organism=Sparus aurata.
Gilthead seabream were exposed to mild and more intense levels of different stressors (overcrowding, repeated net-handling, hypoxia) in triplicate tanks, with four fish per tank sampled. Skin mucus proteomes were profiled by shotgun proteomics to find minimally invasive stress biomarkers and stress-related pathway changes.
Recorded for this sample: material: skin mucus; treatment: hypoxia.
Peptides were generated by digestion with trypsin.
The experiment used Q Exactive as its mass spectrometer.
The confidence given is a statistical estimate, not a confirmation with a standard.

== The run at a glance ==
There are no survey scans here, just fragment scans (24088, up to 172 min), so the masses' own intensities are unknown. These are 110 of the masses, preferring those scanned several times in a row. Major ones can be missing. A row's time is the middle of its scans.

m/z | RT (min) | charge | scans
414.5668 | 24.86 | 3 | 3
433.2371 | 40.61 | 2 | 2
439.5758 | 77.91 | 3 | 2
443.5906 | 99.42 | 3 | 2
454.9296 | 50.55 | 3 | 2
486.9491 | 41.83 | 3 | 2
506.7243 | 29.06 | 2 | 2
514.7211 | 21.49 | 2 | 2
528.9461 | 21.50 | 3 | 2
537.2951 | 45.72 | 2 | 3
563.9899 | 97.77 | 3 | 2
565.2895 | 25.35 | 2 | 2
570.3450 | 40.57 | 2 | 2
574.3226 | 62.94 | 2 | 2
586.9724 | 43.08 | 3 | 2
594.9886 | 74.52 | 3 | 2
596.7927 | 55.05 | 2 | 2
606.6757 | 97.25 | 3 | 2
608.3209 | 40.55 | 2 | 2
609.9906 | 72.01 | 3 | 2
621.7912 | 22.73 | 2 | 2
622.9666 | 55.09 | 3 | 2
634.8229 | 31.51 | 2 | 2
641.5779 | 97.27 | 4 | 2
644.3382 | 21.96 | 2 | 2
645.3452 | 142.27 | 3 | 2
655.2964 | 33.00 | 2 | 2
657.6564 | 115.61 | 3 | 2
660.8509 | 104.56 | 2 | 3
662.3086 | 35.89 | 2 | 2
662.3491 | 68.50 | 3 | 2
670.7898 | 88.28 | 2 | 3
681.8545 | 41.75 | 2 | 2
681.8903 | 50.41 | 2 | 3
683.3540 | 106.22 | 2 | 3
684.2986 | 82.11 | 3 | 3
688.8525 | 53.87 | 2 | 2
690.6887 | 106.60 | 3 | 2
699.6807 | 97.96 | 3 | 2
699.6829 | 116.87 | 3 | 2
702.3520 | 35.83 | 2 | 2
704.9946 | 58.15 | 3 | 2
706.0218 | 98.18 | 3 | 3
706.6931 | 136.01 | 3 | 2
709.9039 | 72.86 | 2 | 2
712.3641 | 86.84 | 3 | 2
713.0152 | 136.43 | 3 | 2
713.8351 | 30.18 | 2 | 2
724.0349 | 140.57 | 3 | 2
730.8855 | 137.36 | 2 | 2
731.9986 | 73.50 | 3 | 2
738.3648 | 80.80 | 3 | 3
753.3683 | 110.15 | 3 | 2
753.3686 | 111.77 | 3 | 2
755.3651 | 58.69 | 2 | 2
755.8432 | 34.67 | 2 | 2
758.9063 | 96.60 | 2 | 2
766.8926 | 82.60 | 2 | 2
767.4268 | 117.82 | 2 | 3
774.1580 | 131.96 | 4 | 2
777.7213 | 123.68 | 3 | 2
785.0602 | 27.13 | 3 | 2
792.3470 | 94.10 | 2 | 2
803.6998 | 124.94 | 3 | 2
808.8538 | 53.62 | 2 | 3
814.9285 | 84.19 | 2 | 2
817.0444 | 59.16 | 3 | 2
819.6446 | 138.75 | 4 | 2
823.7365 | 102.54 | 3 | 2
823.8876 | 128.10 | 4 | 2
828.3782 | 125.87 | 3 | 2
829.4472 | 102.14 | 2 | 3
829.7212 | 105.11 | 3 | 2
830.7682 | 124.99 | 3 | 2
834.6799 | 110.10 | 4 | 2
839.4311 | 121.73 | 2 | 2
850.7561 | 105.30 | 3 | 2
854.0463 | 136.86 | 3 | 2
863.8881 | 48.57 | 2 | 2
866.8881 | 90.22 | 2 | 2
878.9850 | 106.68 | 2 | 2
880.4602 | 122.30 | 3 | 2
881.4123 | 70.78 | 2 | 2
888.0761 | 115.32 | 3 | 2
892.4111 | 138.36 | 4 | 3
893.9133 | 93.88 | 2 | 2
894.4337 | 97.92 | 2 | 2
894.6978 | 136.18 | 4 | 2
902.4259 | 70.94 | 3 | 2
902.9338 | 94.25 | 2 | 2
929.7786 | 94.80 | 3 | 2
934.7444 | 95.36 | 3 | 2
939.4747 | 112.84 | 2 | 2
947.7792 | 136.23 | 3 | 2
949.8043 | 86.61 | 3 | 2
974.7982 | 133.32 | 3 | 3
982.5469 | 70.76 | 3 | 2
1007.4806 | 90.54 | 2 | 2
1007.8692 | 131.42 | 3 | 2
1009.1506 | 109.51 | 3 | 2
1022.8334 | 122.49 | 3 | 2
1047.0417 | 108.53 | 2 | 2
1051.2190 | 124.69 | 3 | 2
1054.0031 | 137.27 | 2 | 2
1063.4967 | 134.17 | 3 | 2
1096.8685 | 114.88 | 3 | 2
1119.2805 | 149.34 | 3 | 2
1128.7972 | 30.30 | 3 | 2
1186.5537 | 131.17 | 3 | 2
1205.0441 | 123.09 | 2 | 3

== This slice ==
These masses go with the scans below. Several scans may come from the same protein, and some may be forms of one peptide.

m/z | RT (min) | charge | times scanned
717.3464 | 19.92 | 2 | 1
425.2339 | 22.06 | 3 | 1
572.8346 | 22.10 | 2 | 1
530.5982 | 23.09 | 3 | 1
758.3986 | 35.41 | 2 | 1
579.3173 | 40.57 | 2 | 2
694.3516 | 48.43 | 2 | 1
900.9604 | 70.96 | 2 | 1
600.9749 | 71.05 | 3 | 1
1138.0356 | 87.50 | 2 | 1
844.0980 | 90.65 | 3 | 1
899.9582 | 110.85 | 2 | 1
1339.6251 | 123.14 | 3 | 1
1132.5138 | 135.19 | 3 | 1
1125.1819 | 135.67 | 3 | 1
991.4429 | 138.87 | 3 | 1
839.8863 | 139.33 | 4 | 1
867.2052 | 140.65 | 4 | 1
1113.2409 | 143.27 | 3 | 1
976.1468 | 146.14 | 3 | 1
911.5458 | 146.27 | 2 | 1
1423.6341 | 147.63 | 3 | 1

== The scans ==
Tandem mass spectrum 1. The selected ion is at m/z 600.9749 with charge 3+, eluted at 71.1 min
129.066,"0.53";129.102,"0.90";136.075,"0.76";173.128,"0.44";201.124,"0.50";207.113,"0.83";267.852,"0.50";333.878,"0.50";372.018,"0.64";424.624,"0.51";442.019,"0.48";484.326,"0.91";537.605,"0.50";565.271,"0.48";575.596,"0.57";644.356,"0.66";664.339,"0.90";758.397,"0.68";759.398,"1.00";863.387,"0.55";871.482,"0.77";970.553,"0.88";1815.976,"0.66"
Proposed sequence: MQTDQQVVINC(+57.02)PIVR [0.90]
Protein: Vasodilator-stimulated phosphoprotein (vaspb, A0A671V2Q8)
Peaks accounted for:
| m/z | ion |
|---|---|
| 484.326 | y(4) |
| 644.356 | y(5) |
| 758.397 | y(6) |
| 871.482 | y(7) |
| 970.553 | y(8) |

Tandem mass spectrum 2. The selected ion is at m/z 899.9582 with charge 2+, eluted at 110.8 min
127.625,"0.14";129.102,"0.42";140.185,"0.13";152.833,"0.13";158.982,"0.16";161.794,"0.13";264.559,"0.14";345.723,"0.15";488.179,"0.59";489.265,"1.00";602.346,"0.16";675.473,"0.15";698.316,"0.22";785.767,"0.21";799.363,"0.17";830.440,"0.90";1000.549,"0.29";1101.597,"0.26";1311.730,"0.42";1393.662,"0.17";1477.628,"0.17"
Proposed sequence: C(+39.99)KTDPLTGLPMLPASSK [0.35]
Protein: Envoplakin a (evpla, A0A671YGU6), if the peptide is right
Peaks accounted for:
| m/z | ion |
|---|---|
| 129.102 | y(1)-H2O |
| 488.179 | b(4) |
| 489.265 | y(5) |
| 602.346 | y(6) |
| 698.316 | b(6) |
| 799.363 | b(7) |
| 830.440 | y(8) |
| 1000.549 | y(10) |
| 1101.597 | y(11) |
| 1311.730 | y(13) |

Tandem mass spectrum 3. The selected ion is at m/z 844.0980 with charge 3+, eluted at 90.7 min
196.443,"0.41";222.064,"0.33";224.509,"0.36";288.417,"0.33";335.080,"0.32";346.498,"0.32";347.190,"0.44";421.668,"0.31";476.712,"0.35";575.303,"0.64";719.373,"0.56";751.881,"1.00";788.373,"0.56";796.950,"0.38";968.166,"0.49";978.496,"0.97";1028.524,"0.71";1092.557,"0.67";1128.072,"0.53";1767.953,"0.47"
Proposed sequence: QVIREVTEFERDPQLDIDAEK [0.90]
Protein: Envoplakin a (evpla, A0A671YGU6)
Peaks accounted for:
| m/z | ion |
|---|---|
| 347.190 | y(3) |
| 575.303 | y(5) |
| 751.881 | b(12)²⁺ |
| 788.373 | y(13)²⁺ |
| 978.496 | b(16)²⁺ |
| 1028.524 | y(9) |
| 1092.557 | b(18)²⁺ |
| 1128.072 | b(19)²⁺ |

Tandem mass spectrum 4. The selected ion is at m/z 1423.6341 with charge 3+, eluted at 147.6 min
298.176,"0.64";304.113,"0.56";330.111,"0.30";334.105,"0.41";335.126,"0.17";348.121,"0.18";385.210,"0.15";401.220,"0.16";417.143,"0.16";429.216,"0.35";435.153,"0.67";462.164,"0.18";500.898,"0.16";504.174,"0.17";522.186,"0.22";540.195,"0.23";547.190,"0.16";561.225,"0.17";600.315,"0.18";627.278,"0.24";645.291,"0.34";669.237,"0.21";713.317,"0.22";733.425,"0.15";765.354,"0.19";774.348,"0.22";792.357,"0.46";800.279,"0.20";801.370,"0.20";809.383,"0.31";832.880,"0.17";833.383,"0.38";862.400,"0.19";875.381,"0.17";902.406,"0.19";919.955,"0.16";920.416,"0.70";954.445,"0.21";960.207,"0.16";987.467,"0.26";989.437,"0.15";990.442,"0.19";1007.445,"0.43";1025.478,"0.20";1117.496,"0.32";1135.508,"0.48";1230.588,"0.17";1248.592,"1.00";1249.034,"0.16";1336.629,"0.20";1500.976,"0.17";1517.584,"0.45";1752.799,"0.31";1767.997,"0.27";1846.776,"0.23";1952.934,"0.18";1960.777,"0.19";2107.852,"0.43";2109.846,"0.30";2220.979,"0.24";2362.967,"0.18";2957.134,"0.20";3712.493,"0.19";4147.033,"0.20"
Proposed sequence: SPLMSEFQSQISSNQELAAIFDSIQRDSSSANMESMDTS [0.90]
Protein: Cullin-associated and neddylation-dissociated 1 (CAND1, A0A671W972)
Peaks accounted for:
| m/z | ion |
|---|---|
| 298.176 | b(3) |
| 304.113 | y(3)-H2O |
| 330.111 | internal MSE-H2O |
| 334.105 | internal SMD |
| 348.121 | internal MSE |
| 385.210 | internal ELAA |
| 401.220 | a(4) |
| 429.216 | b(4) |
| 435.153 | y(4)-H2O |
| 462.164 | internal NMES |
| 522.186 | y(5)-H2O |
| 540.195 | y(5) |
| 627.278 | b(6)-H2O |
| 645.291 | b(6) |
| 669.237 | y(6) |
| 774.348 | b(7)-H2O |
| 792.357 | b(7) |
| 800.279 | y(7) |
| 902.406 | b(8)-H2O |
| 920.416 | b(8) |
| 989.437 | b(9)-H2O |
| 1007.445 | b(9) |
| 1117.496 | b(10)-H2O |
| 1135.508 | b(10) |
| 1230.588 | b(11)-H2O |
| 1248.592 | b(11) |
| 1517.584 | y(14) |
| 1960.777 | y(18) |
| 2107.852 | y(19) |

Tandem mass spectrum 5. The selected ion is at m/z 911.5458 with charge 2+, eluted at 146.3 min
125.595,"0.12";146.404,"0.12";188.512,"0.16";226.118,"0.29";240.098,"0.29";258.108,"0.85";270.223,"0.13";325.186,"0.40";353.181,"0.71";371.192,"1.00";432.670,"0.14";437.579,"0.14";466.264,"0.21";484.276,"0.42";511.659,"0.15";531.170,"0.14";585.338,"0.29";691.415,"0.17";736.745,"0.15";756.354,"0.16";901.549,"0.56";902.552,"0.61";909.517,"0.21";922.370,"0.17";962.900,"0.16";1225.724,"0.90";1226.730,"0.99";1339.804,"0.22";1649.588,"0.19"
Proposed sequence: EQLIIPQVPLFNILGK [0.90]
Protein: Ubiquitin carboxyl-terminal hydrolase 39 (USP39, A0A671UVL9)
Peaks accounted for:
| m/z | ion |
|---|---|
| 226.118 | internal PQ |
| 240.098 | b(2)-H2O |
| 258.108 | b(2) |
| 325.186 | internal PQV |
| 353.181 | b(3)-H2O |
| 371.192 | b(3) |
| 466.264 | b(4)-H2O |
| 484.276 | b(4) |
| 585.338 | internal PLFNI |
| 691.415 | y(6) |
| 901.549 | y(8) |
| 902.552 | y(8) isotope |
| 1225.724 | y(11) |
| 1226.730 | y(11) isotope |

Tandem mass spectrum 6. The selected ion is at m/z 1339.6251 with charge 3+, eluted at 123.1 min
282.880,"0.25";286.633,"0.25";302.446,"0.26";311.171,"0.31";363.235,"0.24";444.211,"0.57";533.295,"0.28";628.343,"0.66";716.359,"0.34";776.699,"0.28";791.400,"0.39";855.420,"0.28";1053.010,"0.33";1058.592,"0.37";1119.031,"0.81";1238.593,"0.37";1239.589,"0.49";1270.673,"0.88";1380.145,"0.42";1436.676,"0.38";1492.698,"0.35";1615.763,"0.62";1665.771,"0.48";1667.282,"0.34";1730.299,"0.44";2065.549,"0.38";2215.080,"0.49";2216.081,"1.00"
Proposed sequence: LSQDLETTEQLC(+57.02)SSLQQGYQEFC(+57.02)PDIQRQGTEVK as its M+1 isotope [0.50]
Protein: Envoplakin a (evpla, A0A671YGU6), if the peptide is right
Peaks accounted for:
| m/z | ion |
|---|---|
| 311.171 | b(3)-H2O |
| 444.211 | b(4) |
| 533.295 | y(5) |
| 1058.592 | y(9) |
| 1270.673 | y(11) |
| 1665.771 | y(28)²⁺ |
| 1730.299 | y(29)²⁺ |

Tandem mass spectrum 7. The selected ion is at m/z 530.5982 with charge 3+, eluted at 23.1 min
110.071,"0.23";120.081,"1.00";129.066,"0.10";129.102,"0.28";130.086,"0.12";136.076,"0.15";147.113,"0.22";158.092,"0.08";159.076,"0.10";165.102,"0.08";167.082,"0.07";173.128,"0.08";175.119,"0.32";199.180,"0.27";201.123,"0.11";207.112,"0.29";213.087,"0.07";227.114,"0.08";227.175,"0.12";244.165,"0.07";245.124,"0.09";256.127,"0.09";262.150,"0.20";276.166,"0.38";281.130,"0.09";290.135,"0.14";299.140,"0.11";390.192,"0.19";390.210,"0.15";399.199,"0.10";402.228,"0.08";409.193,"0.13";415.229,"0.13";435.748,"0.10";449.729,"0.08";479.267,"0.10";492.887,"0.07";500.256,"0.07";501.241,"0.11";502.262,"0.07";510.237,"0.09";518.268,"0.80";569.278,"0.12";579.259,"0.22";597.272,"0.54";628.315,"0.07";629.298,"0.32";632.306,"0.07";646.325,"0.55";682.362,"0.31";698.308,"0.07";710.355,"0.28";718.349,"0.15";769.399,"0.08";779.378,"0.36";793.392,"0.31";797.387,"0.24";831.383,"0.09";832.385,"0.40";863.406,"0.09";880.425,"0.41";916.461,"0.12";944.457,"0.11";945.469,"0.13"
Proposed sequence: RHDTSLSFQQQSR [0.99]
Protein: Envoplakin a (evpla, A0A671YGU6)
Peaks accounted for:
| m/z | ion |
|---|---|
| 110.071 | imm H |
| 120.081 | imm F |
| 158.092 | y(1)-NH3 |
| 173.128 | internal SL-CO |
| 175.119 | y(1) |
| 201.123 | internal SL |
| 245.124 | y(2)-NH3 |
| 262.150 | y(2) |
| 290.135 | b(5)-H2O²⁺ |
| 299.140 | b(5)²⁺ |
| 390.192 | b(7)-H2O²⁺ |
| 390.210 | y(3) |
| 399.199 | b(7)²⁺ |
| 409.193 | b(3) |
| 500.256 | y(4)-H2O |
| 501.241 | y(4)-NH3 |
| 510.237 | b(4) |
| 518.268 | y(4) |
| 569.278 | a(5) |
| 579.259 | b(5)-H2O |
| 597.272 | b(5) |
| 628.315 | y(5)-H2O |
| 629.298 | y(5)-NH3 |
| 646.325 | y(5) |
| 682.362 | a(6) |
| 710.355 | b(6) |
| 769.399 | a(7) |
| 779.378 | b(7)-H2O |
| 793.392 | y(6) |
| 797.387 | b(7) |
| 863.406 | y(7)-NH3 |
| 880.425 | y(7) |
| 916.461 | a(8) |
| 944.457 | b(8) |
| 945.469 | b(8) isotope |

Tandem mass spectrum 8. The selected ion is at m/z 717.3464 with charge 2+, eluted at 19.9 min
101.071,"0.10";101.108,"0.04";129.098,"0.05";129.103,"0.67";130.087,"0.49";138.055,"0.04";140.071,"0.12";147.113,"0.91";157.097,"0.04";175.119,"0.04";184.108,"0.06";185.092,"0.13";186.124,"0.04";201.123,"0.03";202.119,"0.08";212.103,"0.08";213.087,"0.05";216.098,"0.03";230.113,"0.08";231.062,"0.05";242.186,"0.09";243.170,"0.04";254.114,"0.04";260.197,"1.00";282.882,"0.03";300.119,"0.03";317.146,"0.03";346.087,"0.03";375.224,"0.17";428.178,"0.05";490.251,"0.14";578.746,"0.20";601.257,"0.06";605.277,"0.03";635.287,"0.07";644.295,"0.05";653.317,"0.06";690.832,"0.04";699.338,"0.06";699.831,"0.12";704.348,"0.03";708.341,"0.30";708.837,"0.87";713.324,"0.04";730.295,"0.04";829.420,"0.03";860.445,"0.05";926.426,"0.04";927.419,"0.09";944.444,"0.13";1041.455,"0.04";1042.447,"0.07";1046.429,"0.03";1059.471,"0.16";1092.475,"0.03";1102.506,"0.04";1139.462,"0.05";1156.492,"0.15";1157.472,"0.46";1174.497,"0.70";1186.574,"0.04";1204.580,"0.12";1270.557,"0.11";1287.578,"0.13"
Proposed sequence: QTSQERVDDDLK [0.99]
Protein: Envoplakin a (evpla, A0A671YGU6)
Peaks accounted for:
| m/z | ion |
|---|---|
| 101.071 | a(1) |
| 101.108 | imm K |
| 129.103 | y(1)-H2O |
| 130.087 | y(1)-NH3 |
| 147.113 | y(1) |
| 202.119 | a(2) |
| 212.103 | b(2)-H2O |
| 213.087 | b(2)-NH3 |
| 216.098 | internal SQ |
| 230.113 | b(2) |
| 231.062 | internal DD |
| 242.186 | y(2)-H2O |
| 243.170 | y(2)-NH3 |
| 260.197 | y(2) |
| 300.119 | b(3)-NH3 |
| 317.146 | b(3) |
| 346.087 | internal DDD |
| 375.224 | y(3) |
| 428.178 | b(4)-NH3 |
| 490.251 | y(4) |
| 578.746 | b(10)-H2O²⁺ |
| 605.277 | y(5) |
| 635.287 | b(11)-H2O²⁺ |
| 644.295 | b(11)²⁺ |
| 653.317 | y(11)²⁺ |
| 704.348 | y(6) |
| 708.341 | p-H2O²⁺ |
| 708.837 | p-NH3²⁺ |
| 713.324 | b(6)-NH3 |
| 829.420 | b(7) |
| 860.445 | y(7) |
| 926.426 | b(8)-H2O |
| 927.419 | b(8)-NH3 |
| 944.444 | b(8) |
| 1041.455 | b(9)-H2O |
| 1042.447 | b(9)-NH3 |
| 1059.471 | b(9) |
| 1156.492 | b(10)-H2O |
| 1157.472 | b(10)-NH3 |
| 1174.497 | b(10) |
| 1186.574 | y(10)-H2O |
| 1204.580 | y(10) |
| 1270.557 | b(11)-NH3 |
| 1287.578 | b(11) |

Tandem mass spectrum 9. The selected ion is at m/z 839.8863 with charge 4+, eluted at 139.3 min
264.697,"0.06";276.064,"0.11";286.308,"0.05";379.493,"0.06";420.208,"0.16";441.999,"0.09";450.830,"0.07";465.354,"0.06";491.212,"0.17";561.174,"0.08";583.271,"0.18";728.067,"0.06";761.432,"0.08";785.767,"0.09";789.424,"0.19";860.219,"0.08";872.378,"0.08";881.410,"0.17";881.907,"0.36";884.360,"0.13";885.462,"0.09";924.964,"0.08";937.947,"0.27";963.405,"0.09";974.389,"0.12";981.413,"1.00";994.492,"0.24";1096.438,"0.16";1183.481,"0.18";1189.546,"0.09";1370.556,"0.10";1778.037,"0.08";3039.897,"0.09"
Proposed sequence: LDRFKEPPAFGPMC(+57.02)DLLWSDPGEDYGSEK [0.90]
Protein: Serine/threonine-protein phosphatase (LOC115592682, A0A671XG56)
Peaks accounted for:
| m/z | ion |
|---|---|
| 276.064 | internal C(+57.02)D |
| 420.208 | y(4) |
| 491.212 | y(9)²⁺ |
| 583.271 | y(5) |
| 761.432 | a(6) |
| 789.424 | b(6) |
| 881.410 | b(15)²⁺ |
| 881.907 | b(15)²⁺ isotope |
| 884.360 | y(8) |
| 937.947 | b(16)²⁺ |
| 963.405 | y(9)-H2O |
| 981.413 | y(9) |
| 994.492 | b(17)²⁺ |
| 1096.438 | y(10) |
| 1183.481 | y(11) |

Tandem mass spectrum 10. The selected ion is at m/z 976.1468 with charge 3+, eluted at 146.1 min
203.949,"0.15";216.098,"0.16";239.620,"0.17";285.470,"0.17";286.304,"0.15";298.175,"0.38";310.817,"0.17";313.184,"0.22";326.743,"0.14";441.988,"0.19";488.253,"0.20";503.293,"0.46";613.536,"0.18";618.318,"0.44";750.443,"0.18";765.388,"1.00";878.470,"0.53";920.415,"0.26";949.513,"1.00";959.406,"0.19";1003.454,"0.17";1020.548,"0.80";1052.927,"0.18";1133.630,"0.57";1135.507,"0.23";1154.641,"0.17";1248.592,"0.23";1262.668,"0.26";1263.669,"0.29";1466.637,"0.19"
Against scan 4, this peptide measures about 1342.46 Da lighter. Shared peaks include scan 4's b(3), b(8), b(10) and b(11). Shifted by that mass: scan 4's y(18) to 618.318 (y(5) here), y(19) to 765.388 (y(6) here).
Proposed sequence: SPLMSEFQSQISSNQELAAIFDSIQR [0.90]
Protein: Cullin-associated and neddylation-dissociated 1 (CAND1, A0A671W972)
Peaks accounted for:
| m/z | ion |
|---|---|
| 216.098 | internal QS |
| 298.175 | b(3) |
| 503.293 | y(4) |
| 618.318 | y(5) |
| 765.388 | y(6) |
| 878.470 | y(7) |
| 920.415 | b(8) |
| 949.513 | y(8) |
| 1020.548 | y(9) |
| 1133.630 | y(10) |
| 1135.507 | b(10) |
| 1248.592 | b(11) |
| 1262.668 | y(11) |
| 1263.669 | y(11) isotope |

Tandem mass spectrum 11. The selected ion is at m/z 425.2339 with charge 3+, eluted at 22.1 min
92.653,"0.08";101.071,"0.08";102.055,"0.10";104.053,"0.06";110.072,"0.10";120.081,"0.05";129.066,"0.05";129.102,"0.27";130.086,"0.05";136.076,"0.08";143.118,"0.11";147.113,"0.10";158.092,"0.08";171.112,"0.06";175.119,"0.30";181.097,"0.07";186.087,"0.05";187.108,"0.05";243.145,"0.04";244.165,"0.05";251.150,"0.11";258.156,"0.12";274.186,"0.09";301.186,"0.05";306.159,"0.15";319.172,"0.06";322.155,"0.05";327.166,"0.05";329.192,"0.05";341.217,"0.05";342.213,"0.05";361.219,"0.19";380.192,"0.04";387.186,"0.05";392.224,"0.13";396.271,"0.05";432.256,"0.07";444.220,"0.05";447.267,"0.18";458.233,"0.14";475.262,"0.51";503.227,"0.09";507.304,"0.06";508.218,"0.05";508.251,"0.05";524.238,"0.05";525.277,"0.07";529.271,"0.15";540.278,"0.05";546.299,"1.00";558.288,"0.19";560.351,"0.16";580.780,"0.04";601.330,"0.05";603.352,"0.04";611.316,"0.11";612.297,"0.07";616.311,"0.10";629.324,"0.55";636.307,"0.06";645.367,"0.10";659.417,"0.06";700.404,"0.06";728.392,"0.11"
Proposed sequence: KNVSEAVANSVR [0.99]
Protein: Triosephosphate isomerase (TPI1, A0A671Y7U2)
Peaks accounted for:
| m/z | ion |
|---|---|
| 102.055 | imm E |
| 143.118 | internal AV-CO |
| 158.092 | y(1)-NH3 |
| 171.112 | internal AV |
| 175.119 | y(1) |
| 186.087 | internal AN |
| 187.108 | internal VS |
| 243.145 | b(2) |
| 274.186 | y(2) |
| 306.159 | b(6)-H2O²⁺ |
| 342.213 | b(3) |
| 361.219 | y(3) |
| 387.186 | internal VSEA |
| 458.233 | y(4)-NH3 |
| 475.262 | y(4) |
| 529.271 | y(5)-NH3 |
| 540.278 | b(5)-H2O |
| 546.299 | y(5) |
| 558.288 | b(5) |
| 601.330 | a(6) |
| 611.316 | b(6)-H2O |
| 612.297 | b(6)-NH3 |
| 629.324 | b(6) |
| 645.367 | y(6) |
| 728.392 | b(7) |
Likely also present: KC(+57.02)DVIVISGRK [z=3] - y(1) 147.113, y(4) 447.267, b(4) 503.227, y(5) 560.351, b(5) 616.311, y(6) 659.417

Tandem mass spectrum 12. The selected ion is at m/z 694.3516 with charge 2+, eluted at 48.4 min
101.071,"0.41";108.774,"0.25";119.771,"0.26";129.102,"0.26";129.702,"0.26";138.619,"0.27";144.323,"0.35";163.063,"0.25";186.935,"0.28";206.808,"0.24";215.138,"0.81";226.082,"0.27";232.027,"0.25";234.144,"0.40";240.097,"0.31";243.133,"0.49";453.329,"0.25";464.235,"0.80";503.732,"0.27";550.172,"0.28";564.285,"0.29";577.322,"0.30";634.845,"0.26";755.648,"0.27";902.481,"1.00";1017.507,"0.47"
Proposed sequence: IEQDPDLITESK [0.99]
Protein: Envoplakin a (evpla, A0A671YGU6)
Peaks accounted for:
| m/z | ion |
|---|---|
| 101.071 | imm Q |
| 129.102 | y(1)-H2O |
| 215.138 | a(2) |
| 234.144 | y(2) |
| 243.133 | b(2) |
| 464.235 | y(4) |
| 564.285 | y(10)-H2O²⁺ |
| 577.322 | y(5) |
| 902.481 | y(8) |
| 1017.507 | y(9) |

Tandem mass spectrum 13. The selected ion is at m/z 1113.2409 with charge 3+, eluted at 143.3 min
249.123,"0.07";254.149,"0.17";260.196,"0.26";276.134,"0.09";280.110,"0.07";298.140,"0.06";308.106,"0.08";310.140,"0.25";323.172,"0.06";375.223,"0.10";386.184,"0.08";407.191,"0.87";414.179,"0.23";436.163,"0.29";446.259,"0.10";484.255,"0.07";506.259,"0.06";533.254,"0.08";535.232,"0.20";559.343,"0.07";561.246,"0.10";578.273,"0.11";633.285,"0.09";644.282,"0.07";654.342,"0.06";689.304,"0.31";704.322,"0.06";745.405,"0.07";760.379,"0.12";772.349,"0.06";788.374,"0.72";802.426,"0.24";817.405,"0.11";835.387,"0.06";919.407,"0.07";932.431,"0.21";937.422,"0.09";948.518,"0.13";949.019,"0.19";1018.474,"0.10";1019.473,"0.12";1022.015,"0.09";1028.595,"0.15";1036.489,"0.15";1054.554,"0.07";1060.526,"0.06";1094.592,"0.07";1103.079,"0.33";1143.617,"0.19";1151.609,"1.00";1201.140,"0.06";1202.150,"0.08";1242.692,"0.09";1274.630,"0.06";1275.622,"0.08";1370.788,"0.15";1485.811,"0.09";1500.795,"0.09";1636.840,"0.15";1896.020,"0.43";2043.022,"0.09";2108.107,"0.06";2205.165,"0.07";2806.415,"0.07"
Proposed sequence: TFPGVC(+57.02)FQVPPPDPEAIDKVDLLGGELADIK [0.99]
Protein: Envoplakin a (evpla, A0A671YGU6)
Peaks accounted for:
| m/z | ion |
|---|---|
| 249.123 | b(2) |
| 254.149 | internal PGV |
| 260.196 | y(2) |
| 276.134 | internal FQ |
| 280.110 | internal C(+57.02)F-CO |
| 298.140 | internal PEA |
| 308.106 | internal C(+57.02)F |
| 310.140 | internal PPD |
| 375.223 | y(3) |
| 407.191 | internal PPPD |
| 414.179 | internal PGVC(+57.02) |
| 436.163 | internal C(+57.02)FQ |
| 446.259 | y(4) |
| 484.255 | b(5)-H2O |
| 535.232 | internal VC(+57.02)FQ |
| 559.343 | y(5) |
| 561.246 | internal PGVC(+57.02)F |
| 633.285 | internal PPPDPE |
| 644.282 | b(6)-H2O |
| 654.342 | internal PEAIDK |
| 689.304 | internal PGVC(+57.02)FQ |
| 745.405 | y(7) |
| 802.426 | y(8) |
| 919.407 | b(8)-H2O |
| 937.422 | b(8) |
| 948.518 | y(18)²⁺ |
| 949.019 | y(18)²⁺ isotope |
| 1018.474 | b(9)-H2O |
| 1019.473 | b(9)-H2O isotope |
| 1028.595 | y(10) |
| 1036.489 | b(9) |
| 1054.554 | y(20)²⁺ |
| 1103.079 | y(21)²⁺ |
| 1143.617 | y(11) |
| 1151.609 | y(22)²⁺ |
| 1201.140 | y(23)²⁺ |
| 1242.692 | y(12) |
| 1370.788 | y(13) |
| 1485.811 | y(14) |
| 1896.020 | y(18) |
| 2108.107 | y(20) |
| 2205.165 | y(21) |

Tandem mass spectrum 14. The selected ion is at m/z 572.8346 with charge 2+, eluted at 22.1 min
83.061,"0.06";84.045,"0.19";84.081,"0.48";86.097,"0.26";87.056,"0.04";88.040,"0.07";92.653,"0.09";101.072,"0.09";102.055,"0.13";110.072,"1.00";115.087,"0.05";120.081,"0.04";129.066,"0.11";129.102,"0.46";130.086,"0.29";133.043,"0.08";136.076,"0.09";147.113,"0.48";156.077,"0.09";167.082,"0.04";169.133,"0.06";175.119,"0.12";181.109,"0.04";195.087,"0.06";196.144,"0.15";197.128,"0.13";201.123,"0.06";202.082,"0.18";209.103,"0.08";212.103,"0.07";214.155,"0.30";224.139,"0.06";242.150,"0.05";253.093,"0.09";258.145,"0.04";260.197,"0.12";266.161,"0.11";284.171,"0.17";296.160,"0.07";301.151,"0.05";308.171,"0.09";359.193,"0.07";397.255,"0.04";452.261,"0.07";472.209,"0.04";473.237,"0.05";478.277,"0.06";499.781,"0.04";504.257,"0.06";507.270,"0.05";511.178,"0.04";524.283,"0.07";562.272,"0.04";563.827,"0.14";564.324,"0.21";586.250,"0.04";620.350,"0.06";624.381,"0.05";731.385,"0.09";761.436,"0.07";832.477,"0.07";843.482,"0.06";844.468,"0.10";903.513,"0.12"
Proposed sequence: QIAAHNILHK [0.99]
Protein: Envoplakin a (evpla, A0A671YGU6)
Peaks accounted for:
| m/z | ion |
|---|---|
| 84.045 | imm Q-NH3 |
| 84.081 | imm K-NH3 |
| 86.097 | imm L/I |
| 87.056 | imm N |
| 101.072 | a(1) |
| 110.072 | imm H |
| 129.102 | y(1)-H2O |
| 130.086 | y(1)-NH3 |
| 147.113 | y(1) |
| 181.109 | internal AH-CO |
| 209.103 | internal AH |
| 214.155 | a(2) |
| 224.139 | b(2)-H2O |
| 242.150 | b(2) |
| 266.161 | y(2)-H2O |
| 284.171 | y(2) |
| 296.160 | b(3)-NH3 |
| 397.255 | y(3) |
| 452.261 | y(8)²⁺ |
| 478.277 | internal HNIL |
| 499.781 | b(9)²⁺ |
| 504.257 | b(5)-NH3 |
| 563.827 | p-H2O²⁺ |
| 564.324 | p-NH3²⁺ |
| 624.381 | y(5) |
| 731.385 | b(7)-NH3 |
| 761.436 | y(6) |
| 832.477 | y(7) |
| 843.482 | b(8)-H2O |
| 844.468 | b(8)-NH3 |
| 903.513 | y(8) |

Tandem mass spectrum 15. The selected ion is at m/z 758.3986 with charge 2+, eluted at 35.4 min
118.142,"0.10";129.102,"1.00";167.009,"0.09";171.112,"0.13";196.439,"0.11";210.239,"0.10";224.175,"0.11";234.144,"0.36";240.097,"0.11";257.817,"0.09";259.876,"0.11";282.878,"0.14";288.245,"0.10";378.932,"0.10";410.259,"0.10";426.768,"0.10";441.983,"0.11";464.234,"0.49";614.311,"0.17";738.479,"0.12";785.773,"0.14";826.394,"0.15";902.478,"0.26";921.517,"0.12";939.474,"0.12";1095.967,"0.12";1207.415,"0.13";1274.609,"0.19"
Compared with scan 12, the neutral mass is about 128.09 Da heavier. The peaks in common include that scan's y(2), y(4) and y(8).
Proposed sequence: KIEQDPDLITESK [0.99]
Protein: Envoplakin a (evpla, A0A671YGU6)
Peaks accounted for:
| m/z | ion |
|---|---|
| 129.102 | y(1)-H2O |
| 224.175 | b(2)-H2O |
| 234.144 | y(2) |
| 464.234 | y(4) |
| 614.311 | b(5) |
| 826.394 | b(7) |
| 902.478 | y(8) |
| 939.474 | b(8) |
| 1274.609 | y(11) |

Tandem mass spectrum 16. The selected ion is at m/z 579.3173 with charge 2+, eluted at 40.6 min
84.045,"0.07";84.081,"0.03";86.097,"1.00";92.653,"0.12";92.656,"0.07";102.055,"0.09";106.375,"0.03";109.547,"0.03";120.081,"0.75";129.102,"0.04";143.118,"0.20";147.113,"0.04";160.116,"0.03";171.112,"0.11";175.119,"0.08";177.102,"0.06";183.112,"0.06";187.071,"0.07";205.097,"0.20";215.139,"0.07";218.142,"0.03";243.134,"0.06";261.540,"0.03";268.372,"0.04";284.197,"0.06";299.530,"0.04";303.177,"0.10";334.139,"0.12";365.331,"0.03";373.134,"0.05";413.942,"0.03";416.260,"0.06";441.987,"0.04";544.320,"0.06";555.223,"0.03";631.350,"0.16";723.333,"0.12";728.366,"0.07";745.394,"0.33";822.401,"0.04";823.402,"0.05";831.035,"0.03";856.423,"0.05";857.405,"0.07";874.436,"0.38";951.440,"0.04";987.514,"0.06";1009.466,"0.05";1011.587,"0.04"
Proposed sequence: GLIENSQLQR [0.99]
Protein: Envoplakin a (evpla, A0A671YGU6)
Peaks accounted for:
| m/z | ion |
|---|---|
| 84.045 | imm E-H2O |
| 86.097 | imm L/I |
| 102.055 | imm E |
| 143.118 | a(2) |
| 171.112 | b(2) |
| 175.119 | y(1) |
| 215.139 | internal IE-CO |
| 243.134 | internal IE |
| 284.197 | b(3) |
| 303.177 | y(2) |
| 416.260 | y(3) |
| 544.320 | y(4) |
| 631.350 | y(5) |
| 728.366 | y(6)-NH3 |
| 745.394 | y(6) |
| 856.423 | y(7)-H2O |
| 857.405 | y(7)-NH3 |
| 874.436 | y(7) |
| 987.514 | y(8) |
Likely also present: FGEVSDC(+57.02)TIK [z=2] - y(1) 147.113, b(2) 205.097, b(3) 334.139, y(6) 723.333, y(7) 822.401, y(8) 951.440

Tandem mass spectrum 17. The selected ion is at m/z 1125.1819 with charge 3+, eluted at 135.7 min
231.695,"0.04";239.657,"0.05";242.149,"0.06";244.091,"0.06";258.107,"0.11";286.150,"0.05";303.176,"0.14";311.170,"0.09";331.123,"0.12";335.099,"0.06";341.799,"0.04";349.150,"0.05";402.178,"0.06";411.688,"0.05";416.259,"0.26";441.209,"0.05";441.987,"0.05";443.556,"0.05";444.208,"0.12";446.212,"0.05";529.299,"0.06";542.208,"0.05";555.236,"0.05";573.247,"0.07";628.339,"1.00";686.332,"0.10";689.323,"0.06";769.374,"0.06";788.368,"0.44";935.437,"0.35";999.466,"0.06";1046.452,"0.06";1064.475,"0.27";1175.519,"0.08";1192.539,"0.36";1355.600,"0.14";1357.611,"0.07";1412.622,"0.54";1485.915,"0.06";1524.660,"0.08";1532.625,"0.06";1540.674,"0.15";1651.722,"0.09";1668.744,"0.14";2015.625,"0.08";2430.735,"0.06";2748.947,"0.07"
Proposed sequence: LSQDLETTEQLC(+57.02)SSLQQGYQEFC(+57.02)PDIQR [0.90]
Protein: Envoplakin a (evpla, A0A671YGU6)
Peaks accounted for:
| m/z | ion |
|---|---|
| 242.149 | internal QL |
| 244.091 | internal QD |
| 258.107 | internal EQ |
| 286.150 | y(2)-NH3 |
| 303.176 | y(2) |
| 311.170 | b(3)-H2O |
| 331.123 | internal SQD |
| 335.099 | internal C(+57.02)SS |
| 349.150 | internal QGY |
| 402.178 | internal QLC(+57.02) |
| 416.259 | y(3) |
| 444.208 | b(4) |
| 628.339 | y(5) |
| 686.332 | b(6) |
| 769.374 | b(7)-H2O |
| 788.368 | y(6) |
| 935.437 | y(7) |
| 999.466 | b(9)-H2O |
| 1064.475 | y(8) |
| 1175.519 | y(9)-NH3 |
| 1192.539 | y(9) |
| 1355.600 | y(10) |
| 1412.622 | y(11) |
| 1540.674 | y(12) |
| 1651.722 | y(13)-NH3 |
| 1668.744 | y(13) |

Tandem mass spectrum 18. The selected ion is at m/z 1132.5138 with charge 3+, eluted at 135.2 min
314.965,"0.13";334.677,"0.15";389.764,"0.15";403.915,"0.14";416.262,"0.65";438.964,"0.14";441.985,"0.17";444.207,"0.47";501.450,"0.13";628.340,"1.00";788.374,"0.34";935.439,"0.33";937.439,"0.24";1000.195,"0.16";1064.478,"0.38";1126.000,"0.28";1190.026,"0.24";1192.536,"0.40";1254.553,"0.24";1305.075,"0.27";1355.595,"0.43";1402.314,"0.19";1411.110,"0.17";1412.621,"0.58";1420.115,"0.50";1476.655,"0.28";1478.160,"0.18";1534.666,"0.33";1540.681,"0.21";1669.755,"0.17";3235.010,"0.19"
Proposed sequence: no confident match

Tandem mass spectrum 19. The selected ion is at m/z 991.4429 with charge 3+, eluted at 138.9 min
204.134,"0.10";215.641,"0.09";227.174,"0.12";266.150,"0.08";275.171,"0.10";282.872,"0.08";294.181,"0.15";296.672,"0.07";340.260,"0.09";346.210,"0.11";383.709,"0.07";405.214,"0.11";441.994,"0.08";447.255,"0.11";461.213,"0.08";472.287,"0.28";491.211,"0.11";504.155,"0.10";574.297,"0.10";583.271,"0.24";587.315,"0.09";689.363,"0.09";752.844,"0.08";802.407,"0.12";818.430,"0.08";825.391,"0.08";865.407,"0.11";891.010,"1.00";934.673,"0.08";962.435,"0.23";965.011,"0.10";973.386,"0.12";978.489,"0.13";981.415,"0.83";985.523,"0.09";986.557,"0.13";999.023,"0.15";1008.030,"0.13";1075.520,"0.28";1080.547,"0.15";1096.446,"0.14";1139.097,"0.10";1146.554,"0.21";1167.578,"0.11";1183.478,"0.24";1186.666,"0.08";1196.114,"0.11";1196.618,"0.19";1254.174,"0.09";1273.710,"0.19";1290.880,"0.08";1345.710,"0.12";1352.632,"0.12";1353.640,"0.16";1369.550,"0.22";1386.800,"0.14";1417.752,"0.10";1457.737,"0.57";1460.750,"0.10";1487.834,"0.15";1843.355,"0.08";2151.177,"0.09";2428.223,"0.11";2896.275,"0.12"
Relative to scan 9, this peptide measures about 384.21 Da lighter. Recurring here: that scan's y(5), y(9), y(9)²⁺, y(10) and y(11). Moved by the same mass: that scan's b(6) to 405.214 (b(3) here).
Proposed sequence: FKEPPAFGPMC(+57.02)DLLWSDPGEDYGSEK [0.60]
Protein: Serine/threonine-protein phosphatase (LOC115592682, A0A671XG56), if the peptide is right
Peaks accounted for:
| m/z | ion |
|---|---|
| 405.214 | b(3) |
| 491.211 | y(9)²⁺ |
| 583.271 | y(5) |
| 981.415 | y(9) |
| 1096.446 | y(10) |
| 1183.478 | y(11) |
| 1369.550 | y(12) |
Likely also present: AFQNLSSVFTSSGYQGESTLTDAMTAAGK [z=3] - y(2) 204.134, y(3) 275.171, y(4) 346.210, y(5) 447.255, b(4) 461.213, b(5) 574.297, y(9) 865.407, y(10) 978.489, y(14) 1352.632

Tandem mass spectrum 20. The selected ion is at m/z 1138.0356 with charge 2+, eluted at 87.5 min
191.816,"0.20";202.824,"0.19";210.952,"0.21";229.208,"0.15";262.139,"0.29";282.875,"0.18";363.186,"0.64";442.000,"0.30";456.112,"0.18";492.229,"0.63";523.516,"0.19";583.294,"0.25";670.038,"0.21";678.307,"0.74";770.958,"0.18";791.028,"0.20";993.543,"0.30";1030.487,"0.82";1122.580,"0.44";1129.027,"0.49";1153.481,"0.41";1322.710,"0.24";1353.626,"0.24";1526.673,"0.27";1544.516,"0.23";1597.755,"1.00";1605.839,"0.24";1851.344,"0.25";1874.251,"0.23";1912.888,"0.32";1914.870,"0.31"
Proposed sequence: TNPNRPITVESLC(+57.02)DWETDK [0.99]
Protein: Envoplakin a (evpla, A0A671YGU6)
Peaks accounted for:
| m/z | ion |
|---|---|
| 262.139 | y(2) |
| 363.186 | y(3) |
| 492.229 | y(4) |
| 583.294 | b(5) |
| 678.307 | y(5) |
| 993.543 | b(9) |
| 1030.487 | y(17)²⁺ |
| 1122.580 | b(10) |
| 1129.027 | p-H2O²⁺ |
| 1153.481 | y(9) |
| 1322.710 | b(12) |
| 1597.755 | b(14) |
| 1912.888 | b(16) |

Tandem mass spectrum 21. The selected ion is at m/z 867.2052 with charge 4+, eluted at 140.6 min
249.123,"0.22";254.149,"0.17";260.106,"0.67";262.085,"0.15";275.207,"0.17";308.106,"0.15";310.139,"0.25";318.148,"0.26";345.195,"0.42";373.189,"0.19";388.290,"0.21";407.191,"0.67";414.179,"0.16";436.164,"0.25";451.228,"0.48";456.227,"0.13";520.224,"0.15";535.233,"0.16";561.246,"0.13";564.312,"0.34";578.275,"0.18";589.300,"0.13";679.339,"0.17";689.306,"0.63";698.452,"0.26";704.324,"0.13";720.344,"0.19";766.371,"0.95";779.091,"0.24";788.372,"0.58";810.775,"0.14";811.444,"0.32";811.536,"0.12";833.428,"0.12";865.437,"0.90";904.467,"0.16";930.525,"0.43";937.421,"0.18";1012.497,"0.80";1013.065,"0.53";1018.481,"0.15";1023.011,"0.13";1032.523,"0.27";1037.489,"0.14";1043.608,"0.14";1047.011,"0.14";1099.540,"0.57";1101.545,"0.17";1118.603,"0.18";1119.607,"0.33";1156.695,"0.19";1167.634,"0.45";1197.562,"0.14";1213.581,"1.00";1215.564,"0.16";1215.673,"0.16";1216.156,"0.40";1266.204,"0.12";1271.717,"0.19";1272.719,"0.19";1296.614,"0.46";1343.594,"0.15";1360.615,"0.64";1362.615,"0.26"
Compared with scan 13, the neutral mass is about 128.09 Da heavier. Recurring here: scan 13's b(2) and b(8). Moved by the same mass, divided by the ion's charge: that scan's y(2) to 388.290 (y(3) here), y(8) to 930.525 (y(9) here), y(10) to 1156.695 (y(11) here), y(11) to 1271.717 (y(12) here), y(20)²⁺ to 1118.603 (y(21)²⁺ here).
Proposed sequence: TFPGVC(+57.02)FQVPPPDPEAIDKVDLLGGELADIKK [0.90]
Protein: Envoplakin a (evpla, A0A671YGU6)
Peaks accounted for:
| m/z | ion |
|---|---|
| 249.123 | b(2) |
| 275.207 | y(2) |
| 388.290 | y(3) |
| 810.775 | y(23)³⁺ |
| 930.525 | y(9) |
| 937.421 | b(8) |
| 1018.481 | b(9)-H2O |
| 1043.608 | y(10) |
| 1118.603 | y(21)²⁺ |
| 1156.695 | y(11) |
| 1271.717 | y(12) |
| 1272.719 | y(12) isotope |
Likely also present: AMGIM(+15.99)NSFVSDIFER [z=2] - b(3) 260.106, b(4) 373.189, y(3) 451.228, b(5) 520.224, y(4) 564.312, y(5) 679.339, y(6) 766.371, y(7) 865.437, y(9) 1099.540, y(10) 1213.581, y(11) 1360.615

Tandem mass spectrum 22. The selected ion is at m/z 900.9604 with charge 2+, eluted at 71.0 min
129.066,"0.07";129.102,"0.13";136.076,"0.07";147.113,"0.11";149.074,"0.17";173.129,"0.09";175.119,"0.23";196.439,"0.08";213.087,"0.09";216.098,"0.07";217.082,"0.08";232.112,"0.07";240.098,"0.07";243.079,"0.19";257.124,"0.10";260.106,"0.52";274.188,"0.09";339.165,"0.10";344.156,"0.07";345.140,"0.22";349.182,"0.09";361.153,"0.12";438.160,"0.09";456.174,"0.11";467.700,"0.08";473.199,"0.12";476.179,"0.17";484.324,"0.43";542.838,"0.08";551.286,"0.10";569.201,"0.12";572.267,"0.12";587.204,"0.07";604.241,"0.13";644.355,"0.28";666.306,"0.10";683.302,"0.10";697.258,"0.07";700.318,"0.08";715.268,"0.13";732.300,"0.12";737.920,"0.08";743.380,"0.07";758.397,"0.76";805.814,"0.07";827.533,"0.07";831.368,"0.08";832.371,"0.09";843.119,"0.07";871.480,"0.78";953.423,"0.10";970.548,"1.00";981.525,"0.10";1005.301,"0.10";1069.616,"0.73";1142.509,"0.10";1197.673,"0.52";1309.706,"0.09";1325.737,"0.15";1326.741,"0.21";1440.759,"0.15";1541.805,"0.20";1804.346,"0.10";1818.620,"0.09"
The same neutral mass as scan 1, at another charge and at about the same time. Shared peaks include that scan's y(4), y(5), y(6), y(7) and y(8).
Proposed sequence: MQTDQQVVINC(+57.02)PIVR [0.99]
Protein: Vasodilator-stimulated phosphoprotein (vaspb, A0A671V2Q8)
Peaks accounted for:
| m/z | ion |
|---|---|
| 175.119 | y(1) |
| 217.082 | internal TD |
| 232.112 | a(2) |
| 243.079 | b(2)-NH3 |
| 257.124 | internal QQ |
| 260.106 | b(2) |
| 274.188 | y(2) |
| 345.140 | internal QTD |
| 361.153 | b(3) |
| 473.199 | internal QTDQ |
| 476.179 | b(4) |
| 484.324 | y(4) |
| 604.241 | b(5) |
| 644.355 | y(5) |
| 715.268 | b(6)-NH3 |
| 732.300 | b(6) |
| 758.397 | y(6) |
| 831.368 | b(7) |
| 871.480 | y(7) |
| 970.548 | y(8) |
| 1069.616 | y(9) |
| 1197.673 | y(10) |
| 1325.737 | y(11) |
| 1326.741 | y(11) isotope |
| 1440.759 | y(12) |
| 1541.805 | y(13) |

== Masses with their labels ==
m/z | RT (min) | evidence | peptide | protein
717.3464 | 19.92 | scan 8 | QTSQERVDDDLK | evpla
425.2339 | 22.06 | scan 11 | KNVSEAVANSVR | TPI1
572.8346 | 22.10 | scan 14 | QIAAHNILHK | evpla
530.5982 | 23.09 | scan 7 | RHDTSLSFQQQSR | evpla
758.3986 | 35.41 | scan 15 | KIEQDPDLITESK | evpla
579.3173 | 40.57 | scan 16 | GLIENSQLQR | evpla
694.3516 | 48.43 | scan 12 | IEQDPDLITESK | evpla
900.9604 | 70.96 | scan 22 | MQTDQQVVINC(+57.02)PIVR | vaspb
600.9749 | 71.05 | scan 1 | MQTDQQVVINC(+57.02)PIVR | vaspb
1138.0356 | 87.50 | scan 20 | TNPNRPITVESLC(+57.02)DWETDK | evpla
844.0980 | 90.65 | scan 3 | QVIREVTEFERDPQLDIDAEK | evpla
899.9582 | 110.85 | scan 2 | C(+39.99)KTDPLTGLPMLPASSK (only a guess) | evpla, if the peptide is right
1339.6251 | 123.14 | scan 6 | LSQDLETTEQLC(+57.02)SSLQQGYQEFC(+57.02)PDIQRQGTEVK as its M+1 isotope (uncertain) | evpla, if the peptide is right
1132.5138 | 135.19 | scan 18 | unknown | -
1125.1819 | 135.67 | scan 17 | LSQDLETTEQLC(+57.02)SSLQQGYQEFC(+57.02)PDIQR | evpla
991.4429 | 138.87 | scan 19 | FKEPPAFGPMC(+57.02)DLLWSDPGEDYGSEK (uncertain) | Serine/threonine-protein phosphatase (A0A671XG56), if the peptide is right
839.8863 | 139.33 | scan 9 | LDRFKEPPAFGPMC(+57.02)DLLWSDPGEDYGSEK | Serine/threonine-protein phosphatase (A0A671XG56)
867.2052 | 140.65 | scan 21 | TFPGVC(+57.02)FQVPPPDPEAIDKVDLLGGELADIKK | evpla
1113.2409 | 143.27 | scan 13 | TFPGVC(+57.02)FQVPPPDPEAIDKVDLLGGELADIK | evpla
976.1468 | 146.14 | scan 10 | SPLMSEFQSQISSNQELAAIFDSIQR | CAND1
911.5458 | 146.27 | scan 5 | EQLIIPQVPLFNILGK | USP39
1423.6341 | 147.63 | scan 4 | SPLMSEFQSQISSNQELAAIFDSIQRDSSSANMESMDTS | CAND1

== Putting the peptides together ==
- Scans 3, 7, 8, 12, 13, 14, 15, 16, 17, 20 and 21: 11 peptides of Envoplakin a (evpla, A0A671YGU6). These scans cover residues 162-171, 392-410, 441-472, 668-695, 763-774, 987-1007, 1114-1126, 1579-1591 and 1845-1854 of its 1991 residues. Scans 2 and 6 may belong here too.
- Scans 4 and 10: 2 peptides of Cullin-associated and neddylation-dissociated 1 (CAND1, A0A671W972). These scans cover residues 1208-1246 of its 1246 residues.